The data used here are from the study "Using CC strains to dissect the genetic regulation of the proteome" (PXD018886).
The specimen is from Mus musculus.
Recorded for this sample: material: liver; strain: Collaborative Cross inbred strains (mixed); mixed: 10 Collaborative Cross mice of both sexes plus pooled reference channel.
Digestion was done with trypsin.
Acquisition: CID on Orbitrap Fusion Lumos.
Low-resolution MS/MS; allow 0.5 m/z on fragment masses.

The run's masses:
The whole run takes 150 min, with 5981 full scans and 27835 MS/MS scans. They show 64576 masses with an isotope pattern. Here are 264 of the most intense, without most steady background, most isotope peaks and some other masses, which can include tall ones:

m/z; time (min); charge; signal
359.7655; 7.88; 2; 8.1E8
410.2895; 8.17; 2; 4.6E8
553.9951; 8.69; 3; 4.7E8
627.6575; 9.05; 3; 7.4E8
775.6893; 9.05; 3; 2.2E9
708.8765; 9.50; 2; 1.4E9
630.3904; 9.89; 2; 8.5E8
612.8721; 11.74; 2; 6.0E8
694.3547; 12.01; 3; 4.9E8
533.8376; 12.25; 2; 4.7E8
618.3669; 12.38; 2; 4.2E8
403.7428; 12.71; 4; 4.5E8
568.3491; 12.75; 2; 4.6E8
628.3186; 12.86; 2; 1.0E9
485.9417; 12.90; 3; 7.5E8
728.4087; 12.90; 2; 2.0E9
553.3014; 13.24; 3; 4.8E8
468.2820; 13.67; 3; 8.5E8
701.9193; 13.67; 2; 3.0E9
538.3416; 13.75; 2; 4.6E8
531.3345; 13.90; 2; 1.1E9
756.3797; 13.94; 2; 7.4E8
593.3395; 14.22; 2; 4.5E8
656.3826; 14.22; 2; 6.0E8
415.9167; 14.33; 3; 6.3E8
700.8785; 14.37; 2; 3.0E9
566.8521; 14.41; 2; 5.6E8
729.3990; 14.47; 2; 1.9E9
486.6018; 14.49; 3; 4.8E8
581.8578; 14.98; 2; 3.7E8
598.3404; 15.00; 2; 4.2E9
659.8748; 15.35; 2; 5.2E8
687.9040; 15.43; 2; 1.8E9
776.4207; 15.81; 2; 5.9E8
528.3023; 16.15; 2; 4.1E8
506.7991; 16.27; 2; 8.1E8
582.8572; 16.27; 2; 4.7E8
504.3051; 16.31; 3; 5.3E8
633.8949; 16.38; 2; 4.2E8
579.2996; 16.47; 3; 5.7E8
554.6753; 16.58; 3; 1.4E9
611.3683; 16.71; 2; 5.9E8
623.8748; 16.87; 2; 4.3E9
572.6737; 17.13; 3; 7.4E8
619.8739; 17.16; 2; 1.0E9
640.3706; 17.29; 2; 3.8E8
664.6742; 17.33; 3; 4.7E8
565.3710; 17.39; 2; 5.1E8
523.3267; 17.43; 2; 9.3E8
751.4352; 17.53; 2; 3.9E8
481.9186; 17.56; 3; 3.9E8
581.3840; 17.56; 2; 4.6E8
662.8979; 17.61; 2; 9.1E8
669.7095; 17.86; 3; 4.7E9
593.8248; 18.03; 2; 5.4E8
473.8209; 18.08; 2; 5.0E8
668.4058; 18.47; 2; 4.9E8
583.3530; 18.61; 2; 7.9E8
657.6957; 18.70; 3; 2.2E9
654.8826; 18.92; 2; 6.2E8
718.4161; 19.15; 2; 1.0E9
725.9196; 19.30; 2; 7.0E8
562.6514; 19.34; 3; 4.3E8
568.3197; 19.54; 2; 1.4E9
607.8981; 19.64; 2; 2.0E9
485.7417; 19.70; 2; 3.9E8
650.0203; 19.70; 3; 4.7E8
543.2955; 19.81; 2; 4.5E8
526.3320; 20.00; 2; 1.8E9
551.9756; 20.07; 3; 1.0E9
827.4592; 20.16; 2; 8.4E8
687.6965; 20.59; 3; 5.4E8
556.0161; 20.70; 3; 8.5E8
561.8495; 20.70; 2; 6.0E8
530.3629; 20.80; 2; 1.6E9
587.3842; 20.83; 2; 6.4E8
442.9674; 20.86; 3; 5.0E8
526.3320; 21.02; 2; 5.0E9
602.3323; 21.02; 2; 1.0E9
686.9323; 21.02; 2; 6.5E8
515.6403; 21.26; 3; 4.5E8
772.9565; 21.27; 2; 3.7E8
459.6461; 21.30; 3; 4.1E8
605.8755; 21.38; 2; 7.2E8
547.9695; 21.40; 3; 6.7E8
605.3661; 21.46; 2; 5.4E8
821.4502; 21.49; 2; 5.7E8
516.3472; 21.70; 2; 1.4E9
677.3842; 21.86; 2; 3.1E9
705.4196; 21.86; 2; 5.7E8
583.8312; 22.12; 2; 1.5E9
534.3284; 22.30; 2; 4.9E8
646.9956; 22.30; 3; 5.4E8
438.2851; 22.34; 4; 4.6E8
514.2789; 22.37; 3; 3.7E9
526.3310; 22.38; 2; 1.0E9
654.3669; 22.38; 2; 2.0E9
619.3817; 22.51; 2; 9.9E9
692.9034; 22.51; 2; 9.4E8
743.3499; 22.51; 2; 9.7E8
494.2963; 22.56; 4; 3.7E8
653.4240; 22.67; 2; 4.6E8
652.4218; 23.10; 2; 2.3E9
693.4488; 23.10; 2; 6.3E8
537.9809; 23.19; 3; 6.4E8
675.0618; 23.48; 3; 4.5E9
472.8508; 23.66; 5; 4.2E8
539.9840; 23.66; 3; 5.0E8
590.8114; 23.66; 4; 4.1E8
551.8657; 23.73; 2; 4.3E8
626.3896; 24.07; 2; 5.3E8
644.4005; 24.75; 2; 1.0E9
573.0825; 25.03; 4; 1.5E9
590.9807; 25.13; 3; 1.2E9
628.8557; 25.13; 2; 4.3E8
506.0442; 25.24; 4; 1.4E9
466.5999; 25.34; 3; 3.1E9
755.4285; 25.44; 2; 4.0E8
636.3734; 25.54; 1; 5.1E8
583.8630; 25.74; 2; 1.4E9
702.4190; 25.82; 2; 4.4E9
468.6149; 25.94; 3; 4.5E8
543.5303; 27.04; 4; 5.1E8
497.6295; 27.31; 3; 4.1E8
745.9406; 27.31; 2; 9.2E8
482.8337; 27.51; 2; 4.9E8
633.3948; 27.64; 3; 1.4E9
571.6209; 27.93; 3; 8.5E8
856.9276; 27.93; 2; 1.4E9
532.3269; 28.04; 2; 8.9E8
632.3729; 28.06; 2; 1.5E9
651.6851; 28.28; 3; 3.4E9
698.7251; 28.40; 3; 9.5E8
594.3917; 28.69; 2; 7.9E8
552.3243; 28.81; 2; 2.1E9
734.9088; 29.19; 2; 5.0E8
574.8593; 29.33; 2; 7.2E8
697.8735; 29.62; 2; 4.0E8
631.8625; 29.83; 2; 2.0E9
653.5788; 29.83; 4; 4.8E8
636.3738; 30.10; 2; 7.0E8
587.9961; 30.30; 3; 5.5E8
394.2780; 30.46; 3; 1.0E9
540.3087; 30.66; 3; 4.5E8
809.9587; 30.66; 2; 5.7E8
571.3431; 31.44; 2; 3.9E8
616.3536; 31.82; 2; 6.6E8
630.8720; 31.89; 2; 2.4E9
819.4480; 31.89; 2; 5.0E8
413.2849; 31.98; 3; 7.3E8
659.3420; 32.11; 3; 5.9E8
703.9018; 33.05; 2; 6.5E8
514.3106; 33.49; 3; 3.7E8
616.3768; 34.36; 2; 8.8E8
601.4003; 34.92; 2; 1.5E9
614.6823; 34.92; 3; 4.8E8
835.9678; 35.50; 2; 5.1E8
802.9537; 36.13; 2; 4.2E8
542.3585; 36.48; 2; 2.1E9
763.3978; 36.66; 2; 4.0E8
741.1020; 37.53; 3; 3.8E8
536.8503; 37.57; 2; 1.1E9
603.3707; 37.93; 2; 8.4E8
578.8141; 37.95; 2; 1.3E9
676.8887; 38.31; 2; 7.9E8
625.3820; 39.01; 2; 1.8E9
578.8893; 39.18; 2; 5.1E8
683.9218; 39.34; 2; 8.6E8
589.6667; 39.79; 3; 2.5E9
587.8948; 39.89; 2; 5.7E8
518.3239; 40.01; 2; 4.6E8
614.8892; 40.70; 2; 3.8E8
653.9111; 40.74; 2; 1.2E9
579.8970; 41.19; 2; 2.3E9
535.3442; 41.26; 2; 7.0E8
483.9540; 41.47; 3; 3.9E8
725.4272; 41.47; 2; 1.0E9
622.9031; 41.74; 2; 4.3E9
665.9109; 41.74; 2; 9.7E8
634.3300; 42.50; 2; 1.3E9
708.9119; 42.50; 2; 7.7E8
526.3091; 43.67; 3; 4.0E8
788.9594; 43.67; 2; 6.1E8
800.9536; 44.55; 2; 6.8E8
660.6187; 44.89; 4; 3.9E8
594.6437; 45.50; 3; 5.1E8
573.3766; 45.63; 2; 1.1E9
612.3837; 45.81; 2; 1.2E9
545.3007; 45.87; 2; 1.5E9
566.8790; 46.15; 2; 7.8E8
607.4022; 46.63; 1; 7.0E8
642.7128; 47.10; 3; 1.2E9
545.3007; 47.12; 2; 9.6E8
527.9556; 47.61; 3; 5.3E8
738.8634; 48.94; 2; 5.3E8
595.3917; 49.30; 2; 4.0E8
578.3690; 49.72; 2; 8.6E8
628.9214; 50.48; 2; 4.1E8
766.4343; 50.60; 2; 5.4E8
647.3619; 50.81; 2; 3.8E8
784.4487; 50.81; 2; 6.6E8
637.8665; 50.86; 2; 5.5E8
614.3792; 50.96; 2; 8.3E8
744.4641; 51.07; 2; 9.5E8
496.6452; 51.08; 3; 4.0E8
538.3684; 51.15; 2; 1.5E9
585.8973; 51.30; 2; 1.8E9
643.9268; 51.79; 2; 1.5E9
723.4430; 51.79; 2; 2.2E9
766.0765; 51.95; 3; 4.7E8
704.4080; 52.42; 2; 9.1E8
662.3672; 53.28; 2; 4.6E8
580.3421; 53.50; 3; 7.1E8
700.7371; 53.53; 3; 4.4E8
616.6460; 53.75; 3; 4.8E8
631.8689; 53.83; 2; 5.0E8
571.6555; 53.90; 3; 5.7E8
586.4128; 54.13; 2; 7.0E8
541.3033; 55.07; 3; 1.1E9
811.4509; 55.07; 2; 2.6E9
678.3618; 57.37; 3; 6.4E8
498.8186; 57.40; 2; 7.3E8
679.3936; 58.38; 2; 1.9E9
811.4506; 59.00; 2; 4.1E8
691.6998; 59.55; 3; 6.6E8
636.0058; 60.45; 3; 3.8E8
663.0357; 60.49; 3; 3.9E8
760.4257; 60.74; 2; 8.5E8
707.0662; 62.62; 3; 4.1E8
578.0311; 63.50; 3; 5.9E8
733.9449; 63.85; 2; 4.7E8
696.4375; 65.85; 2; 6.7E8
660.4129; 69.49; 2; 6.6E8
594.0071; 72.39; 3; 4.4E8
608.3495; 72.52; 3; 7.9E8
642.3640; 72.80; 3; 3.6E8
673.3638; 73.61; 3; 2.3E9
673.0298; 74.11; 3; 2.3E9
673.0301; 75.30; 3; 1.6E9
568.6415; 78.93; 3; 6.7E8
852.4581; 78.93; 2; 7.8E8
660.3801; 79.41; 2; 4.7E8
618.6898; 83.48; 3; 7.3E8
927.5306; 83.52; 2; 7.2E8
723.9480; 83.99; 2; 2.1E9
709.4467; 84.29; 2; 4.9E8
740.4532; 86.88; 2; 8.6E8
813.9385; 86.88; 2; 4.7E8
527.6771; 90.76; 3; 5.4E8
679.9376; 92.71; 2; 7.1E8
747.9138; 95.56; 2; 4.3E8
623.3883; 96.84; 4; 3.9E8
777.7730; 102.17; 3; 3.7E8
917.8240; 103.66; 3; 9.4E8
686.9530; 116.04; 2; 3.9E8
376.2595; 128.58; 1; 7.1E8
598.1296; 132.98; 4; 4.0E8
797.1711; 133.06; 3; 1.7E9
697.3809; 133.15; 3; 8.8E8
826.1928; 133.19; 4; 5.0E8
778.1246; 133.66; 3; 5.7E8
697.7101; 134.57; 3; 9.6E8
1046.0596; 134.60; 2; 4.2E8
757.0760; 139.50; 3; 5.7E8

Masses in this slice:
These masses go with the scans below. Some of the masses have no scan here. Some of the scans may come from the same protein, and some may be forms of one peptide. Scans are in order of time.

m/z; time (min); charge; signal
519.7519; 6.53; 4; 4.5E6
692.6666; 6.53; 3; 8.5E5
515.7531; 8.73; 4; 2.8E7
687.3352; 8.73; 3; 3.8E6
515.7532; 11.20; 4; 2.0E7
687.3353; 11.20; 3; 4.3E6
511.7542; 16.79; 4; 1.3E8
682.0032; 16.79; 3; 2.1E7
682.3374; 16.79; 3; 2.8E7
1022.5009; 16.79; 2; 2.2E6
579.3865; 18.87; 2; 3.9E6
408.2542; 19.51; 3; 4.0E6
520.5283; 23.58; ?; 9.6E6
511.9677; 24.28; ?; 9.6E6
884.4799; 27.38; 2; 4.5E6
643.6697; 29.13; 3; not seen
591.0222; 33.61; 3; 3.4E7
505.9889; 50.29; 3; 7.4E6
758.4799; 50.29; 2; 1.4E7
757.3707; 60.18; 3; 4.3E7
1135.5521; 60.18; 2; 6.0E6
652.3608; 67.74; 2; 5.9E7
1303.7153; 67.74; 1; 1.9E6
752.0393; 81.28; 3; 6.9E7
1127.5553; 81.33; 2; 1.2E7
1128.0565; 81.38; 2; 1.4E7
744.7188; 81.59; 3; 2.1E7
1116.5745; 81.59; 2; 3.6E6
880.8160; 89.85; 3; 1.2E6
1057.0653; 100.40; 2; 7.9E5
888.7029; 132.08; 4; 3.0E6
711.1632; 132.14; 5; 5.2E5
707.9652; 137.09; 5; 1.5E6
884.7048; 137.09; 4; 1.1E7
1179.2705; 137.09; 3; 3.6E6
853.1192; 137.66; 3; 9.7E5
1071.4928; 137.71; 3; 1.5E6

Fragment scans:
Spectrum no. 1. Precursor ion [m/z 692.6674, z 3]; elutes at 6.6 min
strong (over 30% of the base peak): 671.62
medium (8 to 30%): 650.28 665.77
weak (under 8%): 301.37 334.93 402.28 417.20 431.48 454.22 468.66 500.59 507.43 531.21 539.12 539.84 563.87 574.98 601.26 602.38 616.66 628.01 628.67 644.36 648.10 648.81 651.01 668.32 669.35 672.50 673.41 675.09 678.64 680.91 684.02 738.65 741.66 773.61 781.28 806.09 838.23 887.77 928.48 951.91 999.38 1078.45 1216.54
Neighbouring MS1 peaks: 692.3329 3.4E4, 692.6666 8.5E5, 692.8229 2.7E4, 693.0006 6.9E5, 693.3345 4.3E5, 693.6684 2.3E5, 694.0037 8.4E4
Annotation: {"y4": 531.21, "y5": 668.32, "y6": 781.28, "y7": 928.48, "y12^2+": 738.65, "b3": 601.26, "b7^2+": 539.12, "b8^2+": 574.98, "b11^2+": 773.61, "y5-H2O": 650.28, "y5 isotope": 669.35}
Match: (+229.16)-SHM(+15.99)PYTDAM(+15.99)IHEVQR
Conf.: 0.99

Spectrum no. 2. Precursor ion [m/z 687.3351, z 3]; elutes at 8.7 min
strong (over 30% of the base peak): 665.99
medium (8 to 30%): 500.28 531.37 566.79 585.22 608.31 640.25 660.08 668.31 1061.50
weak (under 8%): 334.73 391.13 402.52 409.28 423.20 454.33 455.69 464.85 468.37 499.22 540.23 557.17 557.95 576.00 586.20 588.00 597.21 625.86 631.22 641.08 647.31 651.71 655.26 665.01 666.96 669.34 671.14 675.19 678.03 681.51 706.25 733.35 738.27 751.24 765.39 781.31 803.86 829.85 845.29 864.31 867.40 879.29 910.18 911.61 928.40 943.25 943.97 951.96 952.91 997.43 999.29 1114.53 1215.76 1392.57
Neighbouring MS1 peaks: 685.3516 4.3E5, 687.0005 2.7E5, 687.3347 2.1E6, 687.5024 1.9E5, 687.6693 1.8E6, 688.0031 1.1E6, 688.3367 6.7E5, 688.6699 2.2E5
Compared with scan 1, this peptide measures about 16.00 Da lighter. Shared peaks include that scan's y5, y6 and y12^2+. Moved by the same mass, divided by the ion's charge: scan 1's b3 to 585.22, b8^2+ to 566.79, b11^2+ to 765.39.
Annotation: {"y5": 668.31, "y5^2+": 334.73, "y6": 781.31, "y8^2+": 500.28, "y10": 1215.76, "y10^2+": 608.31, "y12^2+": 738.27, "y13^2+": 803.86, "b2": 454.33, "b3": 585.22, "b5": 845.29, "b5^2+": 423.20, "b7": 1061.50, "b8^2+": 566.79, "b9^2+": 640.25, "b10": 1392.57, "b11^2+": 765.39, "b12^2+": 829.85, "y4 or b7^2+": 531.37, "b3 isotope": 586.20, "y5 isotope": 669.34}
Match: (+229.16)-SHMPYTDAM(+15.99)IHEVQR
Conf.: 0.99

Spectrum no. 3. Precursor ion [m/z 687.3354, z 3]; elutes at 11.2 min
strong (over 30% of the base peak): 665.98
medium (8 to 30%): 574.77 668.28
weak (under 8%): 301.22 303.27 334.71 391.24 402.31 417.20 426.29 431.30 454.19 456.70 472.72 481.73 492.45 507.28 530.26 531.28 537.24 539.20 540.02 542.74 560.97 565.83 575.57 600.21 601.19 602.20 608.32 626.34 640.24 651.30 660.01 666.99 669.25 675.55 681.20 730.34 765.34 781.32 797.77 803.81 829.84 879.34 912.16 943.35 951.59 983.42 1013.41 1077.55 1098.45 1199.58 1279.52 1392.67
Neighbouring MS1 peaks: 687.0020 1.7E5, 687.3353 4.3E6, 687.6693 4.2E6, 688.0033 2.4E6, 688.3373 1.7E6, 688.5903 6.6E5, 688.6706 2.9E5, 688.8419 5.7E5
The same precursor as scan 2, but 2 min later. A modification may sit on another residue here, which would move the fragments between the two sites. The peaks in common include scan 2's b2, b9^2+, b11^2+, b12^2+, y5, y5^2+ and y6.
Annotation: {"y3": 402.31, "y4": 531.28, "y5": 668.28, "y5^2+": 334.71, "y6": 781.32, "y8": 983.42, "y8^2+": 492.45, "y9": 1098.45, "y10": 1199.58, "y12^2+": 730.34, "b2": 454.19, "b3": 601.19, "b3^2+": 301.22, "b5^2+": 431.30, "b7": 1077.55, "b7^2+": 539.20, "b8^2+": 574.77, "b9": 1279.52, "b9^2+": 640.24, "b11^2+": 765.34, "b12^2+": 829.84, "b14^2+": 943.35, "b3 isotope": 602.20, "y5 isotope": 669.25}
Match: (+229.16)-SHM(+15.99)PYTDAMIHEVQR
Conf.: 0.99

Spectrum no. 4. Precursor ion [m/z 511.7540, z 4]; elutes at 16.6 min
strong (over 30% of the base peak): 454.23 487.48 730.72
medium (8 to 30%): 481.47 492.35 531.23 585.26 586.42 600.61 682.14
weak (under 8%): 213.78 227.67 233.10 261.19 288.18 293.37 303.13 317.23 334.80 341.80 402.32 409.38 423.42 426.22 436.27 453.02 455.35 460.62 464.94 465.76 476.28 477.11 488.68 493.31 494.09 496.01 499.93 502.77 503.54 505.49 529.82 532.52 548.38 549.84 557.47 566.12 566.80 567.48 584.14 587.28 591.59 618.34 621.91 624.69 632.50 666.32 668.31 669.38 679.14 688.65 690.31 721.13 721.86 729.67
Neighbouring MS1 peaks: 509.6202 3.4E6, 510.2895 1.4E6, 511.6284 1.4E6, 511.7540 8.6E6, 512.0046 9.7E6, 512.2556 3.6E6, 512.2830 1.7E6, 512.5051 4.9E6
Relative to scan 2, this peptide measures about 16.00 Da lighter. Shared peaks include that scan's b2, b3, b8^2+ and y5. Shifted by that mass, divided by the ion's charge: that scan's b9^2+ to 632.50, y8^2+ to 492.35, y10^2+ to 600.61, y12^2+ to 730.72.
Annotation: {"y3": 402.32, "y4": 531.23, "y5": 668.31, "y8^2+": 492.35, "y9^2+": 549.84, "y10^2+": 600.61, "y11^2+": 682.14, "y12^2+": 730.72, "y12^3+": 487.48, "b2": 454.23, "b2^2+": 227.67, "b3": 585.26, "b8^2+": 566.80, "b9^2+": 632.50, "b2 isotope": 455.35, "b3 isotope": 586.42, "y5 isotope": 669.38}
Match: (+229.16)-SHMPYTDAMIHEVQR
Conf.: 0.99

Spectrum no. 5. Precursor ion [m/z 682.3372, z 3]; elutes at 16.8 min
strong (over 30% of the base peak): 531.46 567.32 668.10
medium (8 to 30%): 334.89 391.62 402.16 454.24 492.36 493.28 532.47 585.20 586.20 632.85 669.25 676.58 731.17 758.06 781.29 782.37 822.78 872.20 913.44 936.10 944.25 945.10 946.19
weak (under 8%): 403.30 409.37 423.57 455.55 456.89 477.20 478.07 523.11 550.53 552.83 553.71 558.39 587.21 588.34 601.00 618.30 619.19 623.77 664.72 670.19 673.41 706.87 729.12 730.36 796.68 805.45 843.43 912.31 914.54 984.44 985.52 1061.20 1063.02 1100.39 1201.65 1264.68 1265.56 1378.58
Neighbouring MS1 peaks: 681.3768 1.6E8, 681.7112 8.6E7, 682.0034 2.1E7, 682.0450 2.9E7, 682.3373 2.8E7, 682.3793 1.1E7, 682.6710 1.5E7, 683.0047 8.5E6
Annotation: {"y3": 402.16, "y5": 668.10, "y5^2+": 334.89, "y6": 781.29, "y6^2+": 391.62, "y7": 912.31, "y7^2+": 456.89, "y8^2+": 492.36, "y12^2+": 730.36, "b2": 454.24, "b3": 585.20, "b7^2+": 531.46, "y3 isotope": 403.30, "y5 isotope": 669.25}
Match: (+229.16)-SHMPYTDAMIHEVQR with an M+1 precursor
Conf.: 0.70
Also possible: (+229.16)-SHMPYTDAMIHEVQ(+0.98)R, probability 0.30
A deamidated peptide is hard to tell from a heavier isotope of the unmodified one.

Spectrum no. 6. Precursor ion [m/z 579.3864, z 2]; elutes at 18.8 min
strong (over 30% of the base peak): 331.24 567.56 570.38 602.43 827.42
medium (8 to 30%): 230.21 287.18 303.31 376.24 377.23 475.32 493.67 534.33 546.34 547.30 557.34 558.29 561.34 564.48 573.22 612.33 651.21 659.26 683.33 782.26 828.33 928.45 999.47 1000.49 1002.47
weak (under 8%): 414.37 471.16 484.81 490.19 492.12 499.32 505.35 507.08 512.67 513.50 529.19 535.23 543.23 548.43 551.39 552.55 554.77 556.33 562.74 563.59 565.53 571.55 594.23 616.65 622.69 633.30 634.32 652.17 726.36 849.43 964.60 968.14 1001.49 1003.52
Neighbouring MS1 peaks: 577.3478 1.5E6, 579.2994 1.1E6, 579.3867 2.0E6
Annotation: {"y1": 376.24, "y2": 475.32, "y3": 546.34, "y4": 659.26, "y6": 827.42, "y6^2+": 414.37, "b1": 331.24, "b3": 499.32, "b4": 612.33, "b5": 683.33, "b6": 782.26, "b4-H2O": 594.23, "a1": 303.31, "a3": 471.16, "prec-H2O^2+": 570.38, "y1 isotope": 377.23, "y6 isotope": 828.33}
Match: (+229.16)-TPALAVK(+229.16)
Conf.: 0.98

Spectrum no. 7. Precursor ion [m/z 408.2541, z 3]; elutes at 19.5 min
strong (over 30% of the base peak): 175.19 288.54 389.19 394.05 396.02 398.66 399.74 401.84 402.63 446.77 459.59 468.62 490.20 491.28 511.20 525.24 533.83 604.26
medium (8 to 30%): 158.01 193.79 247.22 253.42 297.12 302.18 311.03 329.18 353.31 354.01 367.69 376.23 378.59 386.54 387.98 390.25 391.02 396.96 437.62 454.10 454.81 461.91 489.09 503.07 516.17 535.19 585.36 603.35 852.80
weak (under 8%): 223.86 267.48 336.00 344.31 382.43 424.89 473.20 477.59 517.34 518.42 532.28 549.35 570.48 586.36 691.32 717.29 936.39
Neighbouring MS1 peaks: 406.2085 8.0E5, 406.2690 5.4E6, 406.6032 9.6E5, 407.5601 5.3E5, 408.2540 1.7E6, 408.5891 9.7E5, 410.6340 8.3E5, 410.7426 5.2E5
Annotation: {"y1": 175.19, "y3": 389.19, "y4": 490.20, "y5": 603.35, "y5^2+": 302.18, "b1^2+": 193.79, "b2^2+": 267.48, "b3^2+": 311.03, "b4^2+": 367.69, "b6^2+": 468.62, "b7^2+": 525.24, "y1-NH3": 158.01, "y4-NH3": 473.20, "prec-H2O^3+": 402.63, "y3 isotope": 390.25}
Match: (+229.16)-RFSITTLR
Conf.: 0.50
Also possible: (+229.16)-RFSLTTLR, probability 0.50
Leucine and isoleucine cannot be told apart here.

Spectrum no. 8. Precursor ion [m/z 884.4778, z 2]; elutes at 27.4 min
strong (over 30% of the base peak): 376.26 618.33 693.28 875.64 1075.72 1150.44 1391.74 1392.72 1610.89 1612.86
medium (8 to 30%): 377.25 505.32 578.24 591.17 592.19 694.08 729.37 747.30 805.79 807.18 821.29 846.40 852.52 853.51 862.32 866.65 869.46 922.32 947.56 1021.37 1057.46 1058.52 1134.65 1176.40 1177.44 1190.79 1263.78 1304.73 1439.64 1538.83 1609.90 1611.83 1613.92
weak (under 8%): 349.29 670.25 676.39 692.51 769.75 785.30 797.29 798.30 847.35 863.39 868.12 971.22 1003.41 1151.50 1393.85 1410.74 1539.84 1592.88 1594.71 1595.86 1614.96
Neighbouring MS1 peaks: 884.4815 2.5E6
Annotation: {"y1": 376.26, "y2": 505.32, "y3": 618.33, "y4": 747.30, "y5": 846.40, "y6": 947.56, "y7": 1075.72, "y8": 1190.79, "y9": 1304.73, "y10": 1391.74, "b3": 578.24, "b4": 693.28, "b5": 821.29, "b6": 922.32, "b7": 1021.37, "b8": 1150.44, "b9": 1263.78, "b10": 1392.72, "y4-H2O": 729.37, "y7-NH3": 1058.52, "b4-NH3": 676.39, "b7-H2O": 1003.41, "a1": 349.29, "prec-H2O^2+": 875.64, "b4 isotope": 694.08, "y5 isotope": 847.35, "b8 isotope": 1151.50, "b10 isotope": 1393.85}
Match: (+229.16)-FSNDQTVELEK(+229.16)
Conf.: 0.99

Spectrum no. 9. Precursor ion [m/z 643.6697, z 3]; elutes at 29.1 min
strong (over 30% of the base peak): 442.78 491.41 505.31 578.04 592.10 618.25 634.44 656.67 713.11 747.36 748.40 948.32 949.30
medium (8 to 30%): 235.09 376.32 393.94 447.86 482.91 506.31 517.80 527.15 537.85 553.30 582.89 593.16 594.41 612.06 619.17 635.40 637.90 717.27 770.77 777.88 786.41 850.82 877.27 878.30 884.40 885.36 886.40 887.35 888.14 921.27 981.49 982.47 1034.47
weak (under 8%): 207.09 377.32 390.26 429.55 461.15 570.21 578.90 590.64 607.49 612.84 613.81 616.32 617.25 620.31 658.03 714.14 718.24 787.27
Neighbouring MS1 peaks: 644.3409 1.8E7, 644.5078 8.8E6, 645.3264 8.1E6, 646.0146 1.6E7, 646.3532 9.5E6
Annotation: {"y1": 376.32, "y2": 505.31, "y3": 634.44, "y4": 747.36, "y5": 884.40, "y5^2+": 442.78, "y6": 981.49, "y6^2+": 491.41, "y7^2+": 527.15, "y9^2+": 656.67, "y11^2+": 770.77, "b1": 390.26, "b3": 618.25, "b4": 717.27, "b5": 877.27, "b6": 948.32, "b8^2+": 592.10, "b10^2+": 713.11, "y3-H2O": 616.32, "b8-H2O^2+": 582.89, "prec-H2O^3+": 637.90, "y1 isotope": 377.32, "y2 isotope": 506.31, "b3 isotope": 619.17, "y3 isotope": 635.40, "b4 isotope": 718.24, "y4 isotope": 748.40, "b5 isotope": 878.30}
Match: (+229.16)-C(+57.02)LDVC(+57.02)APHLEEK(+229.16)
Conf.: 0.99

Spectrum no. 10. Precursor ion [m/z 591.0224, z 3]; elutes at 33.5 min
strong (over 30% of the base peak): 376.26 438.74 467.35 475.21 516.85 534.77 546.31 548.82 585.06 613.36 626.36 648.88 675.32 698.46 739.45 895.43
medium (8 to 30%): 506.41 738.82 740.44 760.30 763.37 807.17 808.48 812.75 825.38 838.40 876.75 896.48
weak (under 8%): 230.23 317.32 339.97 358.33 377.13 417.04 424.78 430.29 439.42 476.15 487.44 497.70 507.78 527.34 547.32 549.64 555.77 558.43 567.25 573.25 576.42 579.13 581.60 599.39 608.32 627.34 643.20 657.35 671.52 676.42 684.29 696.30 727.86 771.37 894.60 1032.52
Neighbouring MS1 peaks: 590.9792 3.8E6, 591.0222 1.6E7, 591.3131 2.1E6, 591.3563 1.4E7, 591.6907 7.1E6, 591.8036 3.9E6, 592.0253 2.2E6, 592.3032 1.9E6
Annotation: {"y1": 376.26, "y2": 475.21, "y3": 546.31, "y4": 675.32, "y5": 838.40, "y6": 895.43, "y7": 1032.52, "y7^2+": 516.85, "y8^2+": 573.25, "b3": 527.34, "b4": 626.36, "b5": 739.45, "b6^2+": 438.74, "b7^2+": 467.35, "b8^2+": 548.82, "b9^2+": 613.36, "b10^2+": 648.88, "b11^2+": 698.46, "y4-H2O": 657.35, "b4-H2O": 608.32, "prec-H2O^3+": 585.06, "y1 isotope": 377.13, "y2 isotope": 476.15, "y3 isotope": 547.32, "b4 isotope": 627.34, "y4 isotope": 676.42, "b5 isotope": 740.44, "y6 isotope": 896.48}
Match: (+229.16)-PTVVLHGYEAVK(+229.16)
Conf.: 0.99

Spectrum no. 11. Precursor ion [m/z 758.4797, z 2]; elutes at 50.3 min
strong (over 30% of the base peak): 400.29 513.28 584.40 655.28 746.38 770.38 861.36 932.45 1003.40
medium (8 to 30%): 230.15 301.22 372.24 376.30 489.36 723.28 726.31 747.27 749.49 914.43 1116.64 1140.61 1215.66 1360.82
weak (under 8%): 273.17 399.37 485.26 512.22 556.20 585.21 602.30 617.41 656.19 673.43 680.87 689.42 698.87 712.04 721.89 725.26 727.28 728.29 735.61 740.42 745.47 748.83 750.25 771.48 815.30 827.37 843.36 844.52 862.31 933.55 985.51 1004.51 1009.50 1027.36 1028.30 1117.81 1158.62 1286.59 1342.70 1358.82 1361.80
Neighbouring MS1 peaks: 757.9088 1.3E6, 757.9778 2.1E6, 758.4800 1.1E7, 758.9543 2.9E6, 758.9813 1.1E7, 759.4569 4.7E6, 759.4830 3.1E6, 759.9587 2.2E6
Annotation: {"y1": 376.30, "y2": 489.36, "y3": 602.30, "y4": 689.42, "y5": 746.38, "y6": 861.36, "y7": 932.45, "y8": 1003.40, "y9": 1116.64, "y10": 1215.66, "b1": 301.22, "b2": 400.29, "b3": 513.28, "b4": 584.40, "b5": 655.28, "b6": 770.38, "b7": 827.37, "b8": 914.43, "b9": 1027.36, "b10": 1140.61, "y5-H2O": 728.29, "y6-H2O": 843.36, "y8-H2O": 985.51, "b9-H2O": 1009.50, "a1": 273.17, "a2": 372.24, "a3": 485.26, "a4": 556.20, "prec-H2O^2+": 749.49, "b4 isotope": 585.21, "b5 isotope": 656.19, "y5 isotope": 747.27, "b6 isotope": 771.48, "y6 isotope": 862.31, "y7 isotope": 933.55, "y8 isotope": 1004.51, "b9 isotope": 1028.30, "y9 isotope": 1117.81}
Match: (+229.16)-AVLAAN(+0.98)GSILK(+229.16)
Conf.: 0.99

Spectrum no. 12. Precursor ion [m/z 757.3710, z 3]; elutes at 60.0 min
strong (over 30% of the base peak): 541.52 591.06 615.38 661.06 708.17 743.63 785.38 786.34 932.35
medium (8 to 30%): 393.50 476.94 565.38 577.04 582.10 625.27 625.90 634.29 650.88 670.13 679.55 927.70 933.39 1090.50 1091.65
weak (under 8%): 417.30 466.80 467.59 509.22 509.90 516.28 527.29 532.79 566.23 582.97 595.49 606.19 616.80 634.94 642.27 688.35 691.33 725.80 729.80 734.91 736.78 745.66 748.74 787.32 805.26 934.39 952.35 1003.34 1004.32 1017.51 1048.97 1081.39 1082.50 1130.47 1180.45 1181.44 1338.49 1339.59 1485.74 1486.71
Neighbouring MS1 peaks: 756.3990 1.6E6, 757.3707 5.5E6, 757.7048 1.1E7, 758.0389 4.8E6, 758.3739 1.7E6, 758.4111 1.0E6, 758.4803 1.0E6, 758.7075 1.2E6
Annotation: {"y3": 417.30, "y4": 516.28, "y6": 688.35, "y7": 785.38, "y7^2+": 393.50, "y8": 932.35, "y8^2+": 466.80, "y9": 1003.34, "y10": 1090.50, "y11^2+": 595.49, "b4": 691.33, "b5": 805.26, "b6": 952.35, "b6^2+": 476.94, "b7": 1081.39, "b7^2+": 541.52, "b8": 1180.45, "b8^2+": 591.06, "b9^2+": 634.29, "b10": 1338.49, "b11": 1485.74, "b11^2+": 743.63, "b15^2+": 927.70, "y12-H2O^2+": 650.88, "b9-H2O^2+": 625.27, "b10-H2O^2+": 661.06, "b10^2+ or y6-H2O": 670.13, "y7 isotope": 786.34, "y8 isotope": 933.39, "b10 isotope": 1339.59}
Match: (+229.16)-FNAENM(+15.99)EVSAFPGDVEIR
Conf.: 0.99

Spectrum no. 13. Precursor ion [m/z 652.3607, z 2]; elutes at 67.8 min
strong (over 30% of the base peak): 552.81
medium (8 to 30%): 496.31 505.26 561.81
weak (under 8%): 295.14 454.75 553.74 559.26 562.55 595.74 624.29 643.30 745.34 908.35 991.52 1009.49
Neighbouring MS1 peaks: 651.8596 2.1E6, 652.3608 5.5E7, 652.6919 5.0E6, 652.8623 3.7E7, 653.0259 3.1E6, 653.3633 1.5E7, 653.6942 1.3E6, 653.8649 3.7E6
Annotation: {"y2": 295.14, "y4": 559.26, "b5": 745.34, "b6": 908.35, "b7": 1009.49, "b7-H2O": 991.52, "prec-H2O^2+": 643.30}
Match: (+229.16)-VYGPVYTLY
Conf.: 0.90

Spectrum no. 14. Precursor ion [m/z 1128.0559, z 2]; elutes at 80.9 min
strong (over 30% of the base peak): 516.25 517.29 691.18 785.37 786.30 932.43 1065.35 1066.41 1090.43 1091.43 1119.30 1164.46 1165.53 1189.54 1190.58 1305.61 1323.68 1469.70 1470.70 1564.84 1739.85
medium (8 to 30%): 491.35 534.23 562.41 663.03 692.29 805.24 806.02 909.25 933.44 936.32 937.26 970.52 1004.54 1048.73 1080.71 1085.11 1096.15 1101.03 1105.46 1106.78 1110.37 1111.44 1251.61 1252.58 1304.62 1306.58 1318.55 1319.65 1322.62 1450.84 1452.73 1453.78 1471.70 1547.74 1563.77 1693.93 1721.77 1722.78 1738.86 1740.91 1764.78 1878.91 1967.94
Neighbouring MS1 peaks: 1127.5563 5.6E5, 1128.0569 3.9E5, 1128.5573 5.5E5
Annotation: {"y4": 516.25, "y7": 785.37, "y8": 932.43, "y10": 1090.43, "y11": 1189.54, "y12": 1318.55, "y14": 1563.77, "b2": 491.35, "b3": 562.41, "b4": 691.18, "b5": 805.24, "b6": 936.32, "b7": 1065.35, "b8": 1164.46, "b9": 1251.61, "b10": 1322.62, "b11": 1469.70, "b14": 1738.86, "b10-H2O": 1304.62, "b11-NH3": 1452.73, "b14-NH3": 1721.77, "a3": 534.23, "prec-NH3^2+": 1119.30, "y4 isotope": 517.29, "b4 isotope": 692.29, "y7 isotope": 786.30, "y8 isotope": 933.44, "b6 isotope": 937.26, "b7 isotope": 1066.41, "b9 isotope": 1252.58}
Match: (+229.16)-FNAENMEVSAFPGDVEIR with an M+1 precursor
Conf.: 0.65
Also possible: (+229.16)-FNAEN(+0.98)MEVSAFPGDVEIR, probability 0.30
A deamidated peptide is hard to tell from a heavier isotope of the unmodified one.

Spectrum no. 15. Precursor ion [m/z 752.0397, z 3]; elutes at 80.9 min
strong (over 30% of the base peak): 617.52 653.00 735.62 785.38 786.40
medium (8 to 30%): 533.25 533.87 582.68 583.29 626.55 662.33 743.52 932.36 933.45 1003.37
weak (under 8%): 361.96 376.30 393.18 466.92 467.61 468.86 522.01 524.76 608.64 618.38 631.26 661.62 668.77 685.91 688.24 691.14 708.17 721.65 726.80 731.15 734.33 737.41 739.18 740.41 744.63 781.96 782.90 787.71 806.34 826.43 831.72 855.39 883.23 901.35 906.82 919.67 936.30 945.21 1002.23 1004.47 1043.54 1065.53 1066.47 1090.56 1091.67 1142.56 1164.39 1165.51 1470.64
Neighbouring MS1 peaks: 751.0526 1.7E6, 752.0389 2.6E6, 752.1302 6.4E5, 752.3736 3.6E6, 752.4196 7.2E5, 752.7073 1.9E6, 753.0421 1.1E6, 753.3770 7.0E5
Relative to scan 12, this peptide measures about 15.99 Da lighter. Recurring here: scan 12's y6, y7, y8, y9 and y10. Shifted by that mass, divided by the ion's charge: scan 12's b6 to 936.30, b7 to 1065.53, b7^2+ to 533.25, b8 to 1164.39, b8^2+ to 582.68.
Annotation: {"y5": 631.26, "y6": 688.24, "y7": 785.38, "y8": 932.36, "y9": 1003.37, "y10": 1090.56, "b6": 936.30, "b7": 1065.53, "b7^2+": 533.25, "b8": 1164.39, "b8^2+": 582.68, "b9^2+": 626.55, "b11^2+": 735.62, "b9-H2O^2+": 617.52, "b10-H2O^2+": 653.00, "y7 isotope": 786.40, "y9 isotope": 1004.47, "y10 isotope": 1091.67, "b8 isotope": 1165.51}
Match: (+229.16)-FNAENMEVSAFPGDVEIR
Conf.: 0.99

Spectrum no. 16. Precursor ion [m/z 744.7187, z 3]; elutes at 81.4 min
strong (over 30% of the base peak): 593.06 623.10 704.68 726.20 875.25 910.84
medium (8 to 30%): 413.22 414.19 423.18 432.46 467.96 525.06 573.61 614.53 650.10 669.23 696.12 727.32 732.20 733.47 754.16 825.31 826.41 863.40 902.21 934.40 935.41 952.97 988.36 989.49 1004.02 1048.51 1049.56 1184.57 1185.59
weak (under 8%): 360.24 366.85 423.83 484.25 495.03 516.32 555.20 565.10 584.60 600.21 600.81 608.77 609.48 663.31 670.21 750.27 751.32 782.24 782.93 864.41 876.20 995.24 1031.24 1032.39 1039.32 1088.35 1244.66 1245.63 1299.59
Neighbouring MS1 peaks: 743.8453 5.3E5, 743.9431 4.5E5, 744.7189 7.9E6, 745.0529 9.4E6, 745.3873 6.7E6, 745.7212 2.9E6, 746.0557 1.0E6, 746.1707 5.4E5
Annotation: {"y4": 484.25, "y5": 555.20, "y6": 669.23, "y7": 726.20, "y8": 825.31, "y9": 988.36, "y11": 1184.57, "y11^2+": 593.06, "y12^2+": 650.10, "b3": 516.32, "b4": 663.31, "b5": 750.27, "b6": 863.40, "b7": 934.40, "b8": 1048.51, "b9^2+": 573.61, "b10": 1244.66, "b10^2+": 623.10, "b11^2+": 704.68, "b12^2+": 754.16, "b15^2+": 875.25, "b16^2+": 910.84, "y3 or y8^2+": 413.22, "y6 isotope": 670.21, "y8 isotope": 826.41, "b6 isotope": 864.41, "b10 isotope": 1245.63}
Match: (+229.16)-NATFSIANPVYVGNAAWAH
Conf.: 0.99

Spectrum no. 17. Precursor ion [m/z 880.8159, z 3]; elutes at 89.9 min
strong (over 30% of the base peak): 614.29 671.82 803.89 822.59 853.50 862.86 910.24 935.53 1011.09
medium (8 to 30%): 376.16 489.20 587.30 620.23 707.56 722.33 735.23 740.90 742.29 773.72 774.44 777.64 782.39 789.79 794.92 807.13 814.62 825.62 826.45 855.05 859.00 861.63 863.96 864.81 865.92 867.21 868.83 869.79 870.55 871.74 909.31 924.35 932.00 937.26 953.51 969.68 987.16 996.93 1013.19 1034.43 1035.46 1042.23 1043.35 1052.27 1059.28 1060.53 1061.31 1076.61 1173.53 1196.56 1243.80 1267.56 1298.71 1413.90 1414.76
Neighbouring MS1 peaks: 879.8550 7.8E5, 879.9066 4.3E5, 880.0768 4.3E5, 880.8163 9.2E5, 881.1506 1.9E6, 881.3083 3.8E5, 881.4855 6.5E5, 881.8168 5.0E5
Annotation: {"y1": 376.16, "y2": 489.20, "y3": 620.23, "y4": 735.23, "y5": 822.59, "y6": 935.53, "y7": 1034.43, "y9": 1298.71, "y10^2+": 707.56, "b1": 587.30, "b7^2+": 614.29, "b8^2+": 671.82, "b9^2+": 722.33, "b10^2+": 803.89, "b11^2+": 853.50, "b12^2+": 910.24, "b13^2+": 953.51, "b14^2+": 1011.09, "b15^2+": 1076.61, "b10-H2O^2+": 794.92, "y7 isotope": 1035.46}
Match: (+229.16)-K(+229.16)PGQGWDDTYVLSDMLK(+229.16)
Conf.: 0.99

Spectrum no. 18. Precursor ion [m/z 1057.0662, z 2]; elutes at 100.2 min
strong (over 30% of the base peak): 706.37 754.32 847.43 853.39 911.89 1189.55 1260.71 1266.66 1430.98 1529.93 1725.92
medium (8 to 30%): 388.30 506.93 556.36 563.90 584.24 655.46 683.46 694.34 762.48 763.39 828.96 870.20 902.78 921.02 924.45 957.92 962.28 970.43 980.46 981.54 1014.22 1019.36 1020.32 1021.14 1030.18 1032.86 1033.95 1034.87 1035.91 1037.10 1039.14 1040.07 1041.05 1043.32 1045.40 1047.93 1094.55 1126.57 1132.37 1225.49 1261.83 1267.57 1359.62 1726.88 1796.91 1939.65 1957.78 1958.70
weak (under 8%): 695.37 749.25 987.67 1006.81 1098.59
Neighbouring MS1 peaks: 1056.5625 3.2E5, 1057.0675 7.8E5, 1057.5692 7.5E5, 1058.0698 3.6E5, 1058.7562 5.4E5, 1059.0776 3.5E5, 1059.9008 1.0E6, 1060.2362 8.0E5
Annotation: {"y6": 847.43, "y7": 962.28, "y8": 1019.36, "y9": 1132.37, "y10": 1189.55, "y11": 1260.71, "y12": 1359.62, "y13": 1430.98, "y14": 1529.93, "y16": 1725.92, "y17": 1796.91, "b2": 388.30, "b4": 584.24, "b5": 683.46, "b6": 754.32, "b7": 853.39, "b8": 924.45, "b9": 981.54, "b10": 1094.55, "b12": 1266.66, "a4": 556.36, "a5": 655.46, "prec-H2O^2+": 1047.93, "y8 isotope": 1020.32, "y11 isotope": 1261.83, "b12 isotope": 1267.57, "y16 isotope": 1726.88}
Match: (+229.16)-SAPVVAVAGLGDSYQFFR
Conf.: 0.99

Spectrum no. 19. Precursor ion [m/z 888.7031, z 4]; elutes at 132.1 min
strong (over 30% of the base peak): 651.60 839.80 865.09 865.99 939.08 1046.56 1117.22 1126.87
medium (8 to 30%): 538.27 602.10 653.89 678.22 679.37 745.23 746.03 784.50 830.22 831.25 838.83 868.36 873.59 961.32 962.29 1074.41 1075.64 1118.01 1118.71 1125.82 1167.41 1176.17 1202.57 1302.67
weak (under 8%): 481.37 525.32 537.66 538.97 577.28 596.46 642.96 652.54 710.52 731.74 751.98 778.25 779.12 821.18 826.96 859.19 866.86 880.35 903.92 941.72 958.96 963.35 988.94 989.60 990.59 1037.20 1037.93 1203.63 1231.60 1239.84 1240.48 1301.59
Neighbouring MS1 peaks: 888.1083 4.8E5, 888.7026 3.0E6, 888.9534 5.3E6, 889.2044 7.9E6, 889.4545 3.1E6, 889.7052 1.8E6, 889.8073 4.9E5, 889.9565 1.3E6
Annotation: {"y6": 868.36, "y13^2+": 865.09, "y15^2+": 988.94, "y17^2+": 1125.82, "b3": 577.28, "b4": 678.22, "b6": 961.32, "b7": 1074.41, "b8": 1202.57, "b9": 1301.59, "b12^2+": 838.83, "y9^2+ or y15-H2O^3+": 653.89, "b4 isotope": 679.37, "b8 isotope": 1203.63}
Match: (+229.16)-IM(+15.99)STPWLQVC(+57.02)NTFPVLLDYC(+57.02)PGSHNK(+229.16)
Conf.: 0.90

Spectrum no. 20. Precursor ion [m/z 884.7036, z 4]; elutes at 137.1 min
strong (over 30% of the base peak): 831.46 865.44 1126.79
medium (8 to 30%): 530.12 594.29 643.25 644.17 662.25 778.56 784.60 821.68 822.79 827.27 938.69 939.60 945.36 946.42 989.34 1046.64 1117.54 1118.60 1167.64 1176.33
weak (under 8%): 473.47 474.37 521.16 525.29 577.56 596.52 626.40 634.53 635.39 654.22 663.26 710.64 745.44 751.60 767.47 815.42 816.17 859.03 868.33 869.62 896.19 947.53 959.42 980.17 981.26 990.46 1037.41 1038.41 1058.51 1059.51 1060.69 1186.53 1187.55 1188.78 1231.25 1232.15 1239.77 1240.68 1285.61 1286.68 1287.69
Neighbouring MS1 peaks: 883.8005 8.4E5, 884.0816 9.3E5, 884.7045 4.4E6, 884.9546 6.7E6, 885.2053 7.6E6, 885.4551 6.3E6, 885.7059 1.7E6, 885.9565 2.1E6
Against scan 19, this peptide measures about 16.00 Da lighter. Shared peaks include scan 19's y6, y13^2+ and y15^2+. Shifted by that mass: that scan's b4 to 662.25, b6 to 945.36, b7 to 1058.51, b8 to 1186.53, b9 to 1285.61.
Annotation: {"y6": 868.33, "y13^2+": 865.44, "y14^2+": 938.69, "y15^2+": 989.34, "y19^2+": 1239.77, "b4": 662.25, "b6": 945.36, "b7": 1058.51, "b8": 1186.53, "b9": 1285.61, "b9^2+": 643.25, "b4-H2O": 644.17, "b4 isotope": 663.26, "b6 isotope": 946.42, "b8 isotope": 1187.55, "b9 isotope": 1286.68}
Match: (+229.16)-IMSTPWLQVC(+57.02)NTFPVLLDYC(+57.02)PGSHNK(+229.16)
Conf.: 0.99

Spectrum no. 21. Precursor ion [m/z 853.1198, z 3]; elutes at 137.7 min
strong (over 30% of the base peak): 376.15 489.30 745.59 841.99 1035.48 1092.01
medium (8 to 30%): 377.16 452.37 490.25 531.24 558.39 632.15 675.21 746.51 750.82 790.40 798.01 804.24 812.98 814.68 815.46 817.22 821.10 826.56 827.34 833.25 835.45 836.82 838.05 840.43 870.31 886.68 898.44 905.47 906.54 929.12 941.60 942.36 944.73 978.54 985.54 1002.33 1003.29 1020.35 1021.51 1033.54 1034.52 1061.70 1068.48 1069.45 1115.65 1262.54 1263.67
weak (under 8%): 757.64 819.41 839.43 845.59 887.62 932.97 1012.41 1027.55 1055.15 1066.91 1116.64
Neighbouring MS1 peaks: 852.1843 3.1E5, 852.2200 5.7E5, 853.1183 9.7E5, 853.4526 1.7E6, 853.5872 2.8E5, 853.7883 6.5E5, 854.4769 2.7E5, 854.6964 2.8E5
Annotation: {"y1": 376.15, "y2": 489.30, "y4": 790.40, "y5": 905.47, "y6": 1068.48, "b3": 531.24, "b8": 1115.65, "b8^2+": 558.39, "b9": 1262.54, "b11^2+": 745.59, "b15^2+": 1035.48, "b16^2+": 1092.01, "b14-H2O^2+": 932.97, "y1 isotope": 377.16, "y2 isotope": 490.25, "y5 isotope": 906.54, "y6 isotope": 1069.45, "b8 isotope": 1116.64}
Match: (+229.16)-ATEPQM(+15.99)VLFNLYDDWLK(+229.16)
Conf.: 0.99

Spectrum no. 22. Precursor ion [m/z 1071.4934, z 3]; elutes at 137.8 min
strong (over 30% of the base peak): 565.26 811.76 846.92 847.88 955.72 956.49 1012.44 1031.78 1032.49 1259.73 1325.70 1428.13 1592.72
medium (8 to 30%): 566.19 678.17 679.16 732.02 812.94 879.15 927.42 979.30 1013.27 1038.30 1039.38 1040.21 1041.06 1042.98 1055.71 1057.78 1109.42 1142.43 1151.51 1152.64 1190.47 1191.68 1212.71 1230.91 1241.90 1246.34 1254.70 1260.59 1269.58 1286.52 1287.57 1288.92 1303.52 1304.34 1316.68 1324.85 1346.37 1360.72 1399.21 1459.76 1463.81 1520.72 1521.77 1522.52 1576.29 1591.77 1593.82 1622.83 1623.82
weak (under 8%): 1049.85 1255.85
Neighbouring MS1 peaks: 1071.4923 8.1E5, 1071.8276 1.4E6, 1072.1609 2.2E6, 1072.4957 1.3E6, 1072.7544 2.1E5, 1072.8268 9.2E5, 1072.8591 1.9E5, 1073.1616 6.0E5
Annotation: {"y4": 565.26, "y5": 678.17, "y8": 1038.30, "y9": 1151.51, "y14^2+": 846.92, "y16^2+": 955.72, "y17^2+": 1012.44, "y19^2+": 1142.43, "b7": 732.02, "b11": 1190.47, "b12": 1303.52, "b13": 1360.72, "b14": 1520.72, "b15": 1591.77, "b19^2+": 1031.78, "b24^2+": 1324.85, "b12-NH3": 1286.52, "y4 isotope": 566.19, "y5 isotope": 679.16, "y9 isotope": 1152.64, "b14 isotope": 1521.77}
Match: TNGSPC(+57.02)DPTFILGC(+57.02)APC(+57.02)NVIC(+57.02)SIIFQDR
Conf.: 0.90

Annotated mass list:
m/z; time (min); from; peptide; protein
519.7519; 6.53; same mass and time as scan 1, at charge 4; (+229.16)-SHM(+15.99)PYTDAM(+15.99)IHEVQR; Cyp2c50 (or a close relative)
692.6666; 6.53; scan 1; (+229.16)-SHM(+15.99)PYTDAM(+15.99)IHEVQR; Cyp2c50 (or a close relative)
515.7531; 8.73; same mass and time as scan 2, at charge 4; (+229.16)-SHMPYTDAM(+15.99)IHEVQR; Cyp2c50 (or a close relative)
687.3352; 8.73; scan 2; (+229.16)-SHMPYTDAM(+15.99)IHEVQR; Cyp2c50 (or a close relative)
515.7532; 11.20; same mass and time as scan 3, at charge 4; (+229.16)-SHM(+15.99)PYTDAMIHEVQR; Cyp2c50 (or a close relative)
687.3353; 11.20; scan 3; (+229.16)-SHM(+15.99)PYTDAMIHEVQR; Cyp2c50 (or a close relative)
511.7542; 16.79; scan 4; (+229.16)-SHMPYTDAMIHEVQR; Cyp2c50 (or a close relative)
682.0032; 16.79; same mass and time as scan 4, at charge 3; (+229.16)-SHMPYTDAMIHEVQR; Cyp2c50 (or a close relative)
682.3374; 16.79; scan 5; (+229.16)-SHMPYTDAMIHEVQR with an M+1 precursor (uncertain); Cyp2c50 (or a close relative)
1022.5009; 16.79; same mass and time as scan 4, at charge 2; (+229.16)-SHMPYTDAMIHEVQR; Cyp2c50 (or a close relative)
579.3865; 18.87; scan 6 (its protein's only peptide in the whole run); (+229.16)-TPALAVK(+229.16); Slc40a1 (rests on one peptide)
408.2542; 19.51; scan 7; (+229.16)-RFSITTLR (I or L uncertain); Cyp2c50 (or a close relative)
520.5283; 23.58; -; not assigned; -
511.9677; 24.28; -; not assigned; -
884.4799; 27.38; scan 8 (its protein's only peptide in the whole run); (+229.16)-FSNDQTVELEK(+229.16); Hhex (rests on one peptide)
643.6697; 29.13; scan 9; (+229.16)-C(+57.02)LDVC(+57.02)APHLEEK(+229.16); Xylb
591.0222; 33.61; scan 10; (+229.16)-PTVVLHGYEAVK(+229.16); Cyp2c50 (or a close relative)
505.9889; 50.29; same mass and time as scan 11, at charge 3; (+229.16)-AVLAAN(+0.98)GSILK(+229.16); Hsd3b4
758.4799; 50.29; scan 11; (+229.16)-AVLAAN(+0.98)GSILK(+229.16); Hsd3b4
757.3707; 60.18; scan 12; (+229.16)-FNAENM(+15.99)EVSAFPGDVEIR; Xylb
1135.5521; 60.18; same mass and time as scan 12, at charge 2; (+229.16)-FNAENM(+15.99)EVSAFPGDVEIR; Xylb
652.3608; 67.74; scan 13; (+229.16)-VYGPVYTLY; Cyp2c50 (or a close relative)
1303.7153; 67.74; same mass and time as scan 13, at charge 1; (+229.16)-VYGPVYTLY; Cyp2c50 (or a close relative)
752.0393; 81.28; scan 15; (+229.16)-FNAENMEVSAFPGDVEIR; Xylb
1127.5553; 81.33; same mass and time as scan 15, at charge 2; (+229.16)-FNAENMEVSAFPGDVEIR; Xylb
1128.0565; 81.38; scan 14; (+229.16)-FNAENMEVSAFPGDVEIR with an M+1 precursor (uncertain); Xylb
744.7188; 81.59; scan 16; (+229.16)-NATFSIANPVYVGNAAWAH; Hsd3b4 (or a close relative)
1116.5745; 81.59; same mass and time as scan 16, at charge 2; (+229.16)-NATFSIANPVYVGNAAWAH; Hsd3b4 (or a close relative)
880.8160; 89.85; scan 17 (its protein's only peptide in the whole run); (+229.16)-K(+229.16)PGQGWDDTYVLSDMLK(+229.16); Mettl13 (rests on one peptide)
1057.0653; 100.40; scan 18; (+229.16)-SAPVVAVAGLGDSYQFFR; Dpp7
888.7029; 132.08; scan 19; (+229.16)-IM(+15.99)STPWLQVC(+57.02)NTFPVLLDYC(+57.02)PGSHNK(+229.16); Cyp2c50
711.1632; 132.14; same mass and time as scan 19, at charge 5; (+229.16)-IM(+15.99)STPWLQVC(+57.02)NTFPVLLDYC(+57.02)PGSHNK(+229.16); Cyp2c50
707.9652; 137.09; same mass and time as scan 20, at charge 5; (+229.16)-IMSTPWLQVC(+57.02)NTFPVLLDYC(+57.02)PGSHNK(+229.16); Cyp2c50
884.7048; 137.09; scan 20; (+229.16)-IMSTPWLQVC(+57.02)NTFPVLLDYC(+57.02)PGSHNK(+229.16); Cyp2c50
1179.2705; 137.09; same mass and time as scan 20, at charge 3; (+229.16)-IMSTPWLQVC(+57.02)NTFPVLLDYC(+57.02)PGSHNK(+229.16); Cyp2c50
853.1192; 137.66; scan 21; (+229.16)-ATEPQM(+15.99)VLFNLYDDWLK(+229.16); Prpf8
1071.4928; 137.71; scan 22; TNGSPC(+57.02)DPTFILGC(+57.02)APC(+57.02)NVIC(+57.02)SIIFQDR; Cyp2c50 (or a close relative)

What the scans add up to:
- Scans 1, 2, 3, 4, 5, 7, 10, 13, 19, 20 and 22: 6 peptides of Cytochrome P450 2C50 (Cyp2c50, Q91X77). These scans cover residues 60-68, 73-84, 125-132, 159-186, 207-232 and 343-357 of its 490 residues. 5 of the peptides could also come from a close relative.
- Scans 9, 12, 14 and 15: 2 peptides of Xylulose kinase (Xylb, Q3TNA1). These scans cover residues 248-259 and 407-424 of its 551 residues.
- Scans 11 and 16: 2 peptides of NADPH-dependent 3-keto-steroid reductase Hsd3b4 (Hsd3b4, Q61767). These scans cover residues 165-175 and 215-233 of its 373 residues. 1 of the peptides could also come from a close relative.